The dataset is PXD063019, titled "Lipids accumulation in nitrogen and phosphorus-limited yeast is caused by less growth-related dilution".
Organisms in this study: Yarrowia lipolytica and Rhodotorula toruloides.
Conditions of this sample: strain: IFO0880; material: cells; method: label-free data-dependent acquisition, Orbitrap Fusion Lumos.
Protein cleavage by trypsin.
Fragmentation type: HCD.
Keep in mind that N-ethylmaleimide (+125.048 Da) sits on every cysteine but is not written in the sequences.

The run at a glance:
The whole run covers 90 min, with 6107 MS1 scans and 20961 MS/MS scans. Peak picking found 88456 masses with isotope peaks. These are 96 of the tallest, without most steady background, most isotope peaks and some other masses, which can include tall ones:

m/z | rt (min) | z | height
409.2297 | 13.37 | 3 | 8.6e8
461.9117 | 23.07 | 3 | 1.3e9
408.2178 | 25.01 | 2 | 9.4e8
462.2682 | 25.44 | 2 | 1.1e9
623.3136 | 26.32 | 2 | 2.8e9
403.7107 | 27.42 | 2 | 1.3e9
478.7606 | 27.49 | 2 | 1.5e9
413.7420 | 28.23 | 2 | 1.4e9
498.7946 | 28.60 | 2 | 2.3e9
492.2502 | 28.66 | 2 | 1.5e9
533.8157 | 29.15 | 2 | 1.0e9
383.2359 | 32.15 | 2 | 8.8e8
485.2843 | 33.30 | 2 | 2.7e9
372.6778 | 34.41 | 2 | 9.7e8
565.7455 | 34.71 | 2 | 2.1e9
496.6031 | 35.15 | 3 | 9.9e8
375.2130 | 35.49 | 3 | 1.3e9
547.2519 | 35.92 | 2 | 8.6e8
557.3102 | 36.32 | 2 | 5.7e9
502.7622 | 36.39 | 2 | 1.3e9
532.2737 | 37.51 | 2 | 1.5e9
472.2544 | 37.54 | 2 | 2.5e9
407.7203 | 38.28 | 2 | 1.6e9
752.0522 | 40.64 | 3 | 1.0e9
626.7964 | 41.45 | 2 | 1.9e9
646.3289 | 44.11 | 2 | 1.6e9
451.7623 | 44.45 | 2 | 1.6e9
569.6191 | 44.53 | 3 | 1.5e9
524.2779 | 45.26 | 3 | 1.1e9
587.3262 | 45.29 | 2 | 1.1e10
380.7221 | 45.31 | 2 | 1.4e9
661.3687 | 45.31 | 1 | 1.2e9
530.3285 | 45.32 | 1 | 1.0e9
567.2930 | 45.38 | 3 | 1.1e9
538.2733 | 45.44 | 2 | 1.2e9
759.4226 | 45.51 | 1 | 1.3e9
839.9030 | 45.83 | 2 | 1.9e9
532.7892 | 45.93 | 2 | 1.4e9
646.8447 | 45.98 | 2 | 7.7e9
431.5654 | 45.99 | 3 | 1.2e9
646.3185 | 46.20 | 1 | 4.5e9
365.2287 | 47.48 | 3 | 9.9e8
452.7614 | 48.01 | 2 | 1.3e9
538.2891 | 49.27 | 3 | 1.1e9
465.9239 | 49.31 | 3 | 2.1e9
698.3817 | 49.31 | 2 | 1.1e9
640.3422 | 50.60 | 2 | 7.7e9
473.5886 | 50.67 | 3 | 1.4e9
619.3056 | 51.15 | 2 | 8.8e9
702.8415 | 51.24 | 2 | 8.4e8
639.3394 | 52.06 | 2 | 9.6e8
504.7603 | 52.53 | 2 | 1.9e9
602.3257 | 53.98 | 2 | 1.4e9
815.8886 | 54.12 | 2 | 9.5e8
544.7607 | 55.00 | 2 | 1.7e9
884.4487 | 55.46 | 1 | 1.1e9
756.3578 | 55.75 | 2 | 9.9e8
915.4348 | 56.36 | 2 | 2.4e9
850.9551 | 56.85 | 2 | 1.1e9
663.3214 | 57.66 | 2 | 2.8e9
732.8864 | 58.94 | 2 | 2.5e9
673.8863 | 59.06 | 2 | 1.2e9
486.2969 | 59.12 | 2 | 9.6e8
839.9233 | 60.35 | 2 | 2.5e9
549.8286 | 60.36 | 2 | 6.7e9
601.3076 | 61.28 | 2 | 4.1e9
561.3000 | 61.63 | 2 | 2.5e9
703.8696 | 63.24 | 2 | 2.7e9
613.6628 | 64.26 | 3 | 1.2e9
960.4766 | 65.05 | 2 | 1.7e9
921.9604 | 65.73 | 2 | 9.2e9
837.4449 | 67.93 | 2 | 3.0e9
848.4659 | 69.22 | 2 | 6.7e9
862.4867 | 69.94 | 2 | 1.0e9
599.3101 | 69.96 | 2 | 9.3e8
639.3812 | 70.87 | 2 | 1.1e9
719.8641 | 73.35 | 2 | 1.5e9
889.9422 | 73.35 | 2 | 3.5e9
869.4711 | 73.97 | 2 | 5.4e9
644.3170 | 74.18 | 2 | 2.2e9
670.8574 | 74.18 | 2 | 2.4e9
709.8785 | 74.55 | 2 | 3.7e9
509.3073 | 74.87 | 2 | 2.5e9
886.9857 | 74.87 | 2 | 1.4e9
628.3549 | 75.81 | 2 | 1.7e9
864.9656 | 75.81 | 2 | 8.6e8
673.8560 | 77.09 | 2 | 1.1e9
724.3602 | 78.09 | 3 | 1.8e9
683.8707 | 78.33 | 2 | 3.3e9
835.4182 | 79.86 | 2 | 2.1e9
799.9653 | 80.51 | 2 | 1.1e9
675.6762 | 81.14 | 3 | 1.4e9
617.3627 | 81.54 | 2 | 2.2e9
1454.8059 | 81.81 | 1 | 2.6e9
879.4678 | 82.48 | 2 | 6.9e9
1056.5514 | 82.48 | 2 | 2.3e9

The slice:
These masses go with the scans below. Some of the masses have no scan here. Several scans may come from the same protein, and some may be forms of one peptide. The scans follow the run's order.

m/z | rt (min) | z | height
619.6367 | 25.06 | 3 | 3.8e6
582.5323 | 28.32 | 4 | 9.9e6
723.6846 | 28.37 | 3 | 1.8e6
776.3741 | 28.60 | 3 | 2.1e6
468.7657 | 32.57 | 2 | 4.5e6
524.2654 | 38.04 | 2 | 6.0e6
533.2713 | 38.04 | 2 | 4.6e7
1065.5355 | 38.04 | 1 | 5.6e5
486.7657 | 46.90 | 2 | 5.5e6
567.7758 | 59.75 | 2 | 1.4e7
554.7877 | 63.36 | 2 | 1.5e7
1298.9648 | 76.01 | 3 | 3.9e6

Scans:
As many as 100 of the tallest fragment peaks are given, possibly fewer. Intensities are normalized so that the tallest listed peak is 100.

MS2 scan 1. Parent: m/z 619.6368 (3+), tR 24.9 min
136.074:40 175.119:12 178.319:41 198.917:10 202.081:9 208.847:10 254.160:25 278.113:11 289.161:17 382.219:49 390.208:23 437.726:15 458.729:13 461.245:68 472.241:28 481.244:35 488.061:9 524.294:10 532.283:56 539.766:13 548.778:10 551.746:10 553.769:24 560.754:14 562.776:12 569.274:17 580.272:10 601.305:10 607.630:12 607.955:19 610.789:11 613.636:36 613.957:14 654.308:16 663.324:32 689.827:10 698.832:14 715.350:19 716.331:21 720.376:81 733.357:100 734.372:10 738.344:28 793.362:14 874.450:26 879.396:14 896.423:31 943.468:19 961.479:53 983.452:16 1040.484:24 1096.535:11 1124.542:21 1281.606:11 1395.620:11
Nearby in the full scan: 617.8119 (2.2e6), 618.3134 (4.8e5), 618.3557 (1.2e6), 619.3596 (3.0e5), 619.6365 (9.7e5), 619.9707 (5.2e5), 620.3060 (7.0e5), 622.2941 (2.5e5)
Suggested sequence: RPQPPSGPGSYNSAATGGR
Match probability: 99%
Other contenders: none
From: BY PROTMAP: gi|472588406|gb|EMS25878.1| cell wall integrity signaling protein [Rhodosporidium toruloides NP11] gi|647396197|emb|CDR38221.1| RHTO0S03e06150g1_1 [Rhodosporidium toruloides] (FGENESH: predicted gene_1.615, A0A0K3C523)
Identified fragments:
- imm Y, 136.074
- y(1), 175.119
- int NS, 202.081
- b(2), 254.160
- int YN, 278.113
- y(3), 289.161
- b(3), 382.219
- y(4), 390.208
- b(9)^2, 437.726
- y(5), 461.245
- b(10)-H2O^2, 472.241
- b(10)^2, 481.244
- y(6), 532.283
- b(11)-H2O^2, 553.769
- y(12)-NH3^2, 560.754
- b(11)^2, 562.776
- y(7)-H2O, 601.305
- b(12)-H2O^2, 610.789
- parent-H2O^3, 613.636
- parent-NH3^3, 613.957
- b(13)-H2O^2, 654.308
- b(14)^2, 698.832
- y(8)-H2O, 715.350
- y(8)-NH3, 716.331
- b(7), 720.376
- y(8), 733.357
- y(16)^2, 738.344
- y(17)-H2O^2, 793.362
- b(9), 874.450
- y(9)-NH3, 879.396
- y(9), 896.423
- b(10)-H2O, 943.468
- b(10), 961.479
- y(10), 983.452
- b(11), 1124.542

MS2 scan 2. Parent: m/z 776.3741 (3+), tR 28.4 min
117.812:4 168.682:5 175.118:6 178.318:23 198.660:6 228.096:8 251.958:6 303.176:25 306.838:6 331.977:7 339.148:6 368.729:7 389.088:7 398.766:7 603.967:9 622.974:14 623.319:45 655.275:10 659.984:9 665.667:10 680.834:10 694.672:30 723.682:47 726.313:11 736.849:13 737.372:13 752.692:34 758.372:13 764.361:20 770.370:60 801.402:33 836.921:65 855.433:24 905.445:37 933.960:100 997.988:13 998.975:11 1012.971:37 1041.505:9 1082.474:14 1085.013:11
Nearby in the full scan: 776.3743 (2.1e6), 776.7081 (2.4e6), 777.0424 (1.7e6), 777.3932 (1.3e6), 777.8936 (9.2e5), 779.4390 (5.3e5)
Suggested sequence: ASSSQGHAQIDYARPPSAAEQR
Match probability: 99%
Other contenders: none
From: BY PROTMAP: gi|472588406|gb|EMS25878.1| cell wall integrity signaling protein [Rhodosporidium toruloides NP11] gi|647396197|emb|CDR38221.1| RHTO0S03e06150g1_1 [Rhodosporidium toruloides] (FGENESH: predicted gene_1.615, A0A0K3C523)
Identified fragments:
- y(1), 175.118
- b(3)-H2O, 228.096
- y(2), 303.176
- y(11)^2, 623.319
- b(7), 655.275
- y(12)^2, 680.834
- y(19)^3, 694.672
- y(20)^3, 723.682
- b(8), 726.313
- b(14)^2, 736.849
- y(13)^2, 737.372
- y(21)^3, 752.692
- y(7), 758.372
- parent-H2O^3, 770.370
- y(14)^2, 801.402
- y(15)^2, 836.921
- y(8), 855.433
- y(16)^2, 905.445
- y(17)^2, 933.960
- y(18)^2, 997.988
- b(20)^2, 1012.971
- y(19)^2, 1041.505
- b(11), 1082.474
- y(20)^2, 1085.013

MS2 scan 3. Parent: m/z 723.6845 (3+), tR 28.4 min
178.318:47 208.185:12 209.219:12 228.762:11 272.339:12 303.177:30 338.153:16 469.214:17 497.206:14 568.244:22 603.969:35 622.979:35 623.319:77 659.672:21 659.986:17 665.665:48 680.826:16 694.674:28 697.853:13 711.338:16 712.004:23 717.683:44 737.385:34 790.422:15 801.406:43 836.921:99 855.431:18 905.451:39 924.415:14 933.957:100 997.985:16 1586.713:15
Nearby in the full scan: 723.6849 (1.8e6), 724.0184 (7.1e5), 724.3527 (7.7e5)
Against scan 2, the neutral mass is about 158.07 Da lighter. Recurring here: scan 2's y(8), y(11)^2, y(12)^2, y(13)^2, y(14)^2, y(15)^2, y(16)^2 and y(19)^3. Shifted by that mass: scan 2's b(7) to 497.206 (b(5) here), b(8) to 568.244 (b(6) here), b(11) to 924.415 (b(9) here).
Suggested sequence: SSQGHAQIDYARPPSAAEQR
Match probability: 90%
Other contenders: none
From: BY PROTMAP: gi|472588406|gb|EMS25878.1| cell wall integrity signaling protein [Rhodosporidium toruloides NP11] gi|647396197|emb|CDR38221.1| RHTO0S03e06150g1_1 [Rhodosporidium toruloides] (FGENESH: predicted gene_1.615, A0A0K3C523)
Identified fragments:
- y(2), 303.177
- a(5), 469.214
- b(5), 497.206
- b(6), 568.244
- y(17)^3, 622.979
- y(11)^2, 623.319
- y(18)^3, 665.665
- y(12)^2, 680.826
- y(19)^3, 694.674
- parent-H2O^3, 717.683
- y(13)^2, 737.385
- y(14)^2, 801.406
- y(15)^2, 836.921
- y(8), 855.431
- y(16)^2, 905.451
- b(9), 924.415

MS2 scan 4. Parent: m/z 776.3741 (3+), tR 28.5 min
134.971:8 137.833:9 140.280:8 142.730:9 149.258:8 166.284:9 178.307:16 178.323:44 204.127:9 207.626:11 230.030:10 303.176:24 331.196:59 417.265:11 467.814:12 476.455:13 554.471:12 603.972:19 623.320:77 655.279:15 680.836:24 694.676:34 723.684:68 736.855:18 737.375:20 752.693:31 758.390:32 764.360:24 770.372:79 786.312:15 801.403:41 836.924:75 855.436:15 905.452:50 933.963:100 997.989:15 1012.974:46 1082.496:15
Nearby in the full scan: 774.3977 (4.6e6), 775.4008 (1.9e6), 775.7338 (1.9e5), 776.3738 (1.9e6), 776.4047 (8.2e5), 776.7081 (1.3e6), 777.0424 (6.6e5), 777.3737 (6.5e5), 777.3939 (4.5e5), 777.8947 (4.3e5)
The same precursor as scan 2 and at about the same time. Recurring here: that scan's y(14)^2, y(15)^2, y(16)^2, y(17)^2, y(18)^2, y(19)^3, y(20)^3 and y(21)^3.
Suggested sequence: ASSSQGHAQIDYARPPSAAEQR
Match probability: 99%
Other contenders: none
From: BY PROTMAP: gi|472588406|gb|EMS25878.1| cell wall integrity signaling protein [Rhodosporidium toruloides NP11] gi|647396197|emb|CDR38221.1| RHTO0S03e06150g1_1 [Rhodosporidium toruloides] (FGENESH: predicted gene_1.615, A0A0K3C523)
Identified fragments:
- y(2), 303.176
- y(11)^2, 623.320
- b(7), 655.279
- y(12)^2, 680.836
- y(19)^3, 694.676
- y(20)^3, 723.684
- b(14)^2, 736.855
- y(13)^2, 737.375
- y(21)^3, 752.693
- y(7), 758.390
- parent-H2O^3, 770.372
- y(14)^2, 801.403
- y(15)^2, 836.924
- y(8), 855.436
- y(16)^2, 905.452
- y(17)^2, 933.963
- y(18)^2, 997.989
- b(20)^2, 1012.974
- b(11), 1082.496

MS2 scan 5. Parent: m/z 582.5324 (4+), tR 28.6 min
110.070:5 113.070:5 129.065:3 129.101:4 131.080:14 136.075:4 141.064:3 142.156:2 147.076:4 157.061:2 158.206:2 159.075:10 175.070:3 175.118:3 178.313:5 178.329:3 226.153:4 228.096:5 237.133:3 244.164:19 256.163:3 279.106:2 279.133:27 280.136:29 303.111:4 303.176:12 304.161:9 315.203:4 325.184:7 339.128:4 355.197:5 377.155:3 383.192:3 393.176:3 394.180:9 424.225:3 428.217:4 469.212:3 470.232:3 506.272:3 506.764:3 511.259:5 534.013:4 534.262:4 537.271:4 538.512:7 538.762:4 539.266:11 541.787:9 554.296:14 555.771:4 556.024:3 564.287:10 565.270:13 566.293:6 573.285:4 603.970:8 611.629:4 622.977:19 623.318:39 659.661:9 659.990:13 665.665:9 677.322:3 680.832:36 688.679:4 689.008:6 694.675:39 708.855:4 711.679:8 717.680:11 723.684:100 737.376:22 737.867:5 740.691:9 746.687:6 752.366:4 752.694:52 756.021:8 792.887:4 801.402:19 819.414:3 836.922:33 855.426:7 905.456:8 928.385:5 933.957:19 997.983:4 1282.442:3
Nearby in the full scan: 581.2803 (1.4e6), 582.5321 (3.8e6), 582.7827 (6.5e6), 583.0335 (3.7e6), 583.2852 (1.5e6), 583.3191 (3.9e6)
Same neutral mass as scan 2, at another charge and at about the same time. Shared peaks include scan 2's y(14)^2, y(15)^2, y(16)^2, y(17)^2, y(18)^2, y(19)^3, y(20)^3 and y(21)^3.
Suggested sequence: ASSSQGHAQIDYARPPSAAEQR
Match probability: 99%
Other contenders: none
From: BY PROTMAP: gi|472588406|gb|EMS25878.1| cell wall integrity signaling protein [Rhodosporidium toruloides NP11] gi|647396197|emb|CDR38221.1| RHTO0S03e06150g1_1 [Rhodosporidium toruloides] (FGENESH: predicted gene_1.615, A0A0K3C523)
Identified fragments:
- imm H, 110.070
- a(2), 131.080
- imm Y, 136.075
- b(2)-H2O, 141.064
- int SS-CO, 147.076
- int SS-H2O, 157.061
- b(2), 159.075
- int SS, 175.070
- y(1), 175.118
- b(3)-H2O, 228.096
- y(5)-NH3^2, 279.133
- y(2), 303.176
- int QGHA, 394.180
- y(8)^2, 428.217
- y(9)^2, 506.272
- y(10)^2, 541.787
- y(16)^3, 603.970
- y(17)^3, 622.977
- y(11)^2, 623.318
- y(18)^3, 665.665
- y(12)^2, 680.832
- y(19)^3, 694.675
- y(20)^3, 723.684
- y(13)^2, 737.376
- y(21)^3, 752.694
- y(14)-NH3^2, 792.887
- y(14)^2, 801.402
- y(15)^2, 836.922
- y(8), 855.426
- y(16)^2, 905.456
- y(17)^2, 933.957
- y(18)^2, 997.983

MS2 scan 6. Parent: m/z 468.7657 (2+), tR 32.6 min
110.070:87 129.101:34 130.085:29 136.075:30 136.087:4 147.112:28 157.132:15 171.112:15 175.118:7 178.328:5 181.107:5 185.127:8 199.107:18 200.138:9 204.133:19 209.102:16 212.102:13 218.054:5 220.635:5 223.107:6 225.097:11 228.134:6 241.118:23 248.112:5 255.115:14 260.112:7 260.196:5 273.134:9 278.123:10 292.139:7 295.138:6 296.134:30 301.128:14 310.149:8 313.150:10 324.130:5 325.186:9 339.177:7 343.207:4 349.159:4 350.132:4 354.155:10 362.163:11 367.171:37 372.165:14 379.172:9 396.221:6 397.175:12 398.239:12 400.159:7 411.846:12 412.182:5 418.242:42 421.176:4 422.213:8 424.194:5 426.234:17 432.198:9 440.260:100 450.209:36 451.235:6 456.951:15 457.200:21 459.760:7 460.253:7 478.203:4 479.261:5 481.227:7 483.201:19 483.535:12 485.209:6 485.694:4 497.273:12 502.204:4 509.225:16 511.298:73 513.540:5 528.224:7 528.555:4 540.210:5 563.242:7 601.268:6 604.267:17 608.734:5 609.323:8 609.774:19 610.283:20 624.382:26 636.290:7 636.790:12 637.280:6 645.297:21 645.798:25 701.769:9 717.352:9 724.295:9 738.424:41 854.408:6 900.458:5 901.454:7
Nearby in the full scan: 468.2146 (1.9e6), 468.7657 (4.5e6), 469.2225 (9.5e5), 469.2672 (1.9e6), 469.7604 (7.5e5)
Suggested sequence: TPNLAPPAR
Match probability: 99%
Other contenders: none
From: BY PROTMAP: gi|472588406|gb|EMS25878.1| cell wall integrity signaling protein [Rhodosporidium toruloides NP11] gi|647396197|emb|CDR38221.1| RHTO0S03e06150g1_1 [Rhodosporidium toruloides] (FGENESH: predicted gene_1.615, A0A0K3C523)
Identified fragments:
- a(2), 171.112
- y(1), 175.118
- b(2), 199.107
- y(4)^2, 220.635
- b(3)-H2O, 295.138
- b(3), 313.150
- int PNL, 325.186
- y(3), 343.207
- int PNLA, 396.221
- a(4), 398.239
- y(8)^2, 418.242
- b(4), 426.234
- y(4), 440.260
- parent-H2O^2, 459.760
- parent-NH3^2, 460.253
- b(5)-H2O, 479.261
- b(5), 497.273
- y(5), 511.298
- y(6), 624.382
- y(7), 738.424

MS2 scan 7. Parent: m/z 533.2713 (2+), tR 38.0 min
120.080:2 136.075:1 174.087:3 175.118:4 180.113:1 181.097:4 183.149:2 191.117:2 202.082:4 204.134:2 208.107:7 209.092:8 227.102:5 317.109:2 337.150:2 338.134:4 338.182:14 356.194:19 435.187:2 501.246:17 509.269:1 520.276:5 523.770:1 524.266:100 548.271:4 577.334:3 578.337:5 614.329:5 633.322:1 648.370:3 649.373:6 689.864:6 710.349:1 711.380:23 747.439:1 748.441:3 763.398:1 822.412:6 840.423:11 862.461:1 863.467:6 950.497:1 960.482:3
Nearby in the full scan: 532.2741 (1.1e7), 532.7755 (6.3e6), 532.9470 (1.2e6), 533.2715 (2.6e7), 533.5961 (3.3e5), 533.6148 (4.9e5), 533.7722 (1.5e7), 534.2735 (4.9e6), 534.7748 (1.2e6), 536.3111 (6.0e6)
Suggested sequence: QPEPLYYR
Match probability: 99%
Other contenders: none
From: BY PROTMAP: gi|472580993|gb|EMS18754.1| DnaJ family protein [Rhodosporidium toruloides NP11] gi|647402719|emb|CDR48934.1| RHTO0S21e01970g1_1 [Rhodosporidium toruloides] (FGENESH: predicted gene_9.33, A0A0K3CNS8)
Identified fragments:
- imm Y, 136.075
- y(1), 175.118
- b(2)-H2O, 208.107
- b(2)-NH3, 209.092
- int PE, 227.102
- b(3)-H2O, 337.150
- b(3)-NH3, 338.134
- y(2), 338.182
- y(5)^2, 356.194
- b(4)-NH3, 435.187
- y(3), 501.246
- parent-H2O^2, 524.266
- b(5)-NH3, 548.271
- y(4), 614.329
- b(6)-H2O, 710.349
- y(5), 711.380
- y(6)-H2O, 822.412
- y(6), 840.423
Apparently also in the isolation window: NSDVAPYIGK (2+, m/z 532.27): b(2) 202.082, y(2) 204.134, b(3) 317.109, y(5) 577.334, y(6) 648.370, y(7) 747.439, y(8) 862.461

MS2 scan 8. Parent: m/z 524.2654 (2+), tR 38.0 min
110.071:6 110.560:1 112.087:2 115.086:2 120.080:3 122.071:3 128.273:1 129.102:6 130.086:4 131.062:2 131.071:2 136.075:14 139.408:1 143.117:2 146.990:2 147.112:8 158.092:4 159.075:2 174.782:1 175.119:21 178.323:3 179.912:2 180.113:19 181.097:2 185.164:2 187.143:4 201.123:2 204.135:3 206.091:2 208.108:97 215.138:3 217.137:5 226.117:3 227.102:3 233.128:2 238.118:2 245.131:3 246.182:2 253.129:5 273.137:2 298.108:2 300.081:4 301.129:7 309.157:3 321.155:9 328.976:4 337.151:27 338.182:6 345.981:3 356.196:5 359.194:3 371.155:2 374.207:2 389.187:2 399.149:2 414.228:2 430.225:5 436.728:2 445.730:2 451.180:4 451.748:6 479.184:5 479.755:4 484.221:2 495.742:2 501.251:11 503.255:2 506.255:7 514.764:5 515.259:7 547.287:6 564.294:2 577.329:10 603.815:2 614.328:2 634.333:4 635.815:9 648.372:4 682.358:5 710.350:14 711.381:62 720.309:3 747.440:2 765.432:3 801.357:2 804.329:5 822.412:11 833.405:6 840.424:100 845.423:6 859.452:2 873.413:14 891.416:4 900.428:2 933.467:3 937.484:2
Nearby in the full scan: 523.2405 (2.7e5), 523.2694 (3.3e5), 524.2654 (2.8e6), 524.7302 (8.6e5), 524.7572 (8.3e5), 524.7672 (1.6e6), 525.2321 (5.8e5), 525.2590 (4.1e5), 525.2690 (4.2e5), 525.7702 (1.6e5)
Suggested sequence: unknown

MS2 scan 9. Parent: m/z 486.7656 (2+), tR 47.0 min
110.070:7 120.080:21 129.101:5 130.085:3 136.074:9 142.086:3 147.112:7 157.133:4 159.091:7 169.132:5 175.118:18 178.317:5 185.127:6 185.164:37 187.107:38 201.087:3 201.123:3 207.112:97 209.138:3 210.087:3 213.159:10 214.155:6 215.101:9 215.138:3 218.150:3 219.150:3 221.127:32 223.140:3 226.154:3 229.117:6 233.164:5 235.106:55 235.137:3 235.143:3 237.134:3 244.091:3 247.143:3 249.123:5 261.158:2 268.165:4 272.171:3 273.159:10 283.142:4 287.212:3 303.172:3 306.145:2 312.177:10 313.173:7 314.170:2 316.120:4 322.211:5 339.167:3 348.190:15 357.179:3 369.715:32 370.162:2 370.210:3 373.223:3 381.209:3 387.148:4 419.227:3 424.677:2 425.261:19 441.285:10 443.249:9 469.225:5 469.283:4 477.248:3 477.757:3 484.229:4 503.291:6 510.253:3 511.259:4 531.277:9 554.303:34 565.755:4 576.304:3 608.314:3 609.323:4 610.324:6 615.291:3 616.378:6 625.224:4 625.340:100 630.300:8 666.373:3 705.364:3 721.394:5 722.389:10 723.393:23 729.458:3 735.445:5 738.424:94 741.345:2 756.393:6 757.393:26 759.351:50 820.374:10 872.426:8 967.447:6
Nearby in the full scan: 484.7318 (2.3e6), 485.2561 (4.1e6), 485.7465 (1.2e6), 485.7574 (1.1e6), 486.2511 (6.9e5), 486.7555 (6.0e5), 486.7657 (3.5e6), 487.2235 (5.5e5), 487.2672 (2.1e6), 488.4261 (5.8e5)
Suggested sequence: SFLAELHR
Match probability: 99%
Other contenders: none
From: Synaptobrevin homolog YKT6 (RHTO0S_01e04940g, A0A061ALR9)
Identified fragments:
- imm H, 110.070
- imm F, 120.080
- int LA-CO, 157.133
- y(1), 175.118
- int LA, 185.127
- int AE, 201.087
- a(2), 207.112
- int FL-CO, 233.164
- b(2), 235.106
- int FL, 261.158
- y(2), 312.177
- y(5)^2, 313.173
- int LAE, 314.170
- b(3), 348.190
- y(6)^2, 369.715
- b(4), 419.227
- y(3), 425.261
- y(7)^2, 443.249
- parent-H2O^2, 477.757
- y(4), 554.303
- y(5)-NH3, 608.314
- y(5), 625.340
- y(6)-NH3, 721.394
- y(6), 738.424

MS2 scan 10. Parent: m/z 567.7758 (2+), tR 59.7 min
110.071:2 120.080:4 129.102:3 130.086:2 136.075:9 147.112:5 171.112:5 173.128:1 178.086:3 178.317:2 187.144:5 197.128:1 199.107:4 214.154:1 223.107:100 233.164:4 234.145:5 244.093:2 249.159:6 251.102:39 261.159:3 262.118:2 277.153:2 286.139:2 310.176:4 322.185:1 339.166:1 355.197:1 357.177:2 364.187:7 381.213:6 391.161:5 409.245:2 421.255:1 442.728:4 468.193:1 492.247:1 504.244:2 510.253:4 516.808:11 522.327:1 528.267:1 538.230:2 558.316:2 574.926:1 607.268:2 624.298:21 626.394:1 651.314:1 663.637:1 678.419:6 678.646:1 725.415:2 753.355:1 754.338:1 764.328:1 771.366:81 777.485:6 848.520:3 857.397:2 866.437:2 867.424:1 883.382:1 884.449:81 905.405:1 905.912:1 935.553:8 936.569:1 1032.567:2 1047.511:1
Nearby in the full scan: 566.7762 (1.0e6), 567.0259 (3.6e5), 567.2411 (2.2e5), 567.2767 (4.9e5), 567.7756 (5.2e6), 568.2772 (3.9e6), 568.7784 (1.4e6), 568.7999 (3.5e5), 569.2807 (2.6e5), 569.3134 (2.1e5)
Suggested sequence: not identified

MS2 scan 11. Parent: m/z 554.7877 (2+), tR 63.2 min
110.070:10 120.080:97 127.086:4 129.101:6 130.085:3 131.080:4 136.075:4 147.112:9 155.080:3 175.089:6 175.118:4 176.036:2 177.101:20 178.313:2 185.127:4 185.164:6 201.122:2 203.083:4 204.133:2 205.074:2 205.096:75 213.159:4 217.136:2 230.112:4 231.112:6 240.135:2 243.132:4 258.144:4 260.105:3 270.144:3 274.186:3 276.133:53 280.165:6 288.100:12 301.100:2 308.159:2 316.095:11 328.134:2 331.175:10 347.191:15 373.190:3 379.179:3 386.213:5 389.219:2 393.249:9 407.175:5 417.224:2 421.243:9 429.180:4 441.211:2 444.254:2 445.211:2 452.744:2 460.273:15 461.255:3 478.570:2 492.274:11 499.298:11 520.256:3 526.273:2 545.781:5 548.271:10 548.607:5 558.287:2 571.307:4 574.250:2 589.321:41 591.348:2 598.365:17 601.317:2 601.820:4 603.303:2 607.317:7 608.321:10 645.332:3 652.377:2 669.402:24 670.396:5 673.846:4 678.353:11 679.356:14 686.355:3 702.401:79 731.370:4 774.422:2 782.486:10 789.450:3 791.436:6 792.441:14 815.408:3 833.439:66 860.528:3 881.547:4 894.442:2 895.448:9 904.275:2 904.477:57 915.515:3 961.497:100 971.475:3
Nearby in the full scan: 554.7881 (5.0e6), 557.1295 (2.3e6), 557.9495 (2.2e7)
Suggested sequence: FGAMLELAEK
Match probability: 99%
Other contenders: none
From: BY PROTMAP: gi|472588406|gb|EMS25878.1| cell wall integrity signaling protein [Rhodosporidium toruloides NP11] gi|647396197|emb|CDR38221.1| RHTO0S03e06150g1_1 [Rhodosporidium toruloides] (FGENESH: predicted gene_1.615, A0A0K3C523)
Identified fragments:
- imm F, 120.080
- y(1)-H2O, 129.101
- y(1)-NH3, 130.085
- y(1), 147.112
- int AM-CO, 175.089
- a(2), 177.101
- int LA, 185.127
- int AM, 203.083
- b(2), 205.096
- int LE, 243.132
- y(2)-H2O, 258.144
- int GAM, 260.105
- b(3), 276.133
- y(3), 347.191
- int GAML, 373.190
- a(4), 379.179
- b(4), 407.175
- y(7)^2, 417.224
- int AMLE, 445.211
- y(8)^2, 452.744
- y(4), 460.273
- b(5), 520.256
- parent-H2O^2, 545.781
- y(5)-H2O, 571.307
- y(5), 589.321
- y(6), 702.401
- b(8)-H2O, 815.408
- y(8), 904.477
- y(9), 961.497

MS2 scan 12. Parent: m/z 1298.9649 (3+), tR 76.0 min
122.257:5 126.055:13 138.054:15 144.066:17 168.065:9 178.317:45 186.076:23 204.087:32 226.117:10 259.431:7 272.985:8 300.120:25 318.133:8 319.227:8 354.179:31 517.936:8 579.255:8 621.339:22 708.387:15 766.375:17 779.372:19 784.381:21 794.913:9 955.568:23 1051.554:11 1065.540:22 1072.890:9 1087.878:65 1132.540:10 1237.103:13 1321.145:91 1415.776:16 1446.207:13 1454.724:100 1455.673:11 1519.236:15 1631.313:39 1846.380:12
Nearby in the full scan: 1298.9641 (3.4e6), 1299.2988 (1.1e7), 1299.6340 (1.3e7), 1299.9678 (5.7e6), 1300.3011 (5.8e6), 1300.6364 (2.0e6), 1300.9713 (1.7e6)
Suggested sequence: not identified

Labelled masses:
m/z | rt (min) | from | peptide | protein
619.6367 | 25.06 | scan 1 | RPQPPSGPGSYNSAATGGR | BY PROTMAP: gi|472588406|gb|EMS25878.1| cell wall integrity signaling protein [Rhodosporidium toruloides NP11] gi|647396197|emb|CDR38221.1| RHTO0S03e06150g1_1 [Rhodosporidium toruloides] (A0A0K3C523)
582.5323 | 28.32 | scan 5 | ASSSQGHAQIDYARPPSAAEQR | BY PROTMAP: gi|472588406|gb|EMS25878.1| cell wall integrity signaling protein [Rhodosporidium toruloides NP11] gi|647396197|emb|CDR38221.1| RHTO0S03e06150g1_1 [Rhodosporidium toruloides] (A0A0K3C523)
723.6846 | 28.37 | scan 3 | SSQGHAQIDYARPPSAAEQR | BY PROTMAP: gi|472588406|gb|EMS25878.1| cell wall integrity signaling protein [Rhodosporidium toruloides NP11] gi|647396197|emb|CDR38221.1| RHTO0S03e06150g1_1 [Rhodosporidium toruloides] (A0A0K3C523)
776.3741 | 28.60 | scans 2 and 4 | ASSSQGHAQIDYARPPSAAEQR | BY PROTMAP: gi|472588406|gb|EMS25878.1| cell wall integrity signaling protein [Rhodosporidium toruloides NP11] gi|647396197|emb|CDR38221.1| RHTO0S03e06150g1_1 [Rhodosporidium toruloides] (A0A0K3C523)
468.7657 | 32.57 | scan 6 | TPNLAPPAR | BY PROTMAP: gi|472588406|gb|EMS25878.1| cell wall integrity signaling protein [Rhodosporidium toruloides NP11] gi|647396197|emb|CDR38221.1| RHTO0S03e06150g1_1 [Rhodosporidium toruloides] (A0A0K3C523)
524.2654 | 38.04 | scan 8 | unassigned | -
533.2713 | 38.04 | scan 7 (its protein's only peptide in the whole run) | QPEPLYYR | BY PROTMAP: gi|472580993|gb|EMS18754.1| DnaJ family protein [Rhodosporidium toruloides NP11] gi|647402719|emb|CDR48934.1| RHTO0S21e01970g1_1 [Rhodosporidium toruloides] (A0A0K3CNS8) (rests on one peptide)
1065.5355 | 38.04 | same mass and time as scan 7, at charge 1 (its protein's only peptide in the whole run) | QPEPLYYR | BY PROTMAP: gi|472580993|gb|EMS18754.1| DnaJ family protein [Rhodosporidium toruloides NP11] gi|647402719|emb|CDR48934.1| RHTO0S21e01970g1_1 [Rhodosporidium toruloides] (A0A0K3CNS8) (rests on one peptide)
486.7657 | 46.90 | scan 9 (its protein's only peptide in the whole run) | SFLAELHR | Synaptobrevin homolog YKT6 (A0A061ALR9) (rests on one peptide)
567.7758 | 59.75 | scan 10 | unassigned | -
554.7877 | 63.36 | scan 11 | FGAMLELAEK | BY PROTMAP: gi|472588406|gb|EMS25878.1| cell wall integrity signaling protein [Rhodosporidium toruloides NP11] gi|647396197|emb|CDR38221.1| RHTO0S03e06150g1_1 [Rhodosporidium toruloides] (A0A0K3C523)
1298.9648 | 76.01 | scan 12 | unassigned | -

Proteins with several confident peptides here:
- Scans 1, 2, 3, 4, 5, 6 and 11: 5 peptides of BY PROTMAP: gi|472588406|gb|EMS25878.1| cell wall integrity signaling protein [Rhodosporidium toruloides NP11] gi|647396197|emb|CDR38221.1| RHTO0S03e06150g1_1 [Rhodosporidium toruloides] (FGENESH: predicted gene_1.615, A0A0K3C523). These scans cover residues 179-188, 369-377, 510-531 and 688-706 of its 852 residues.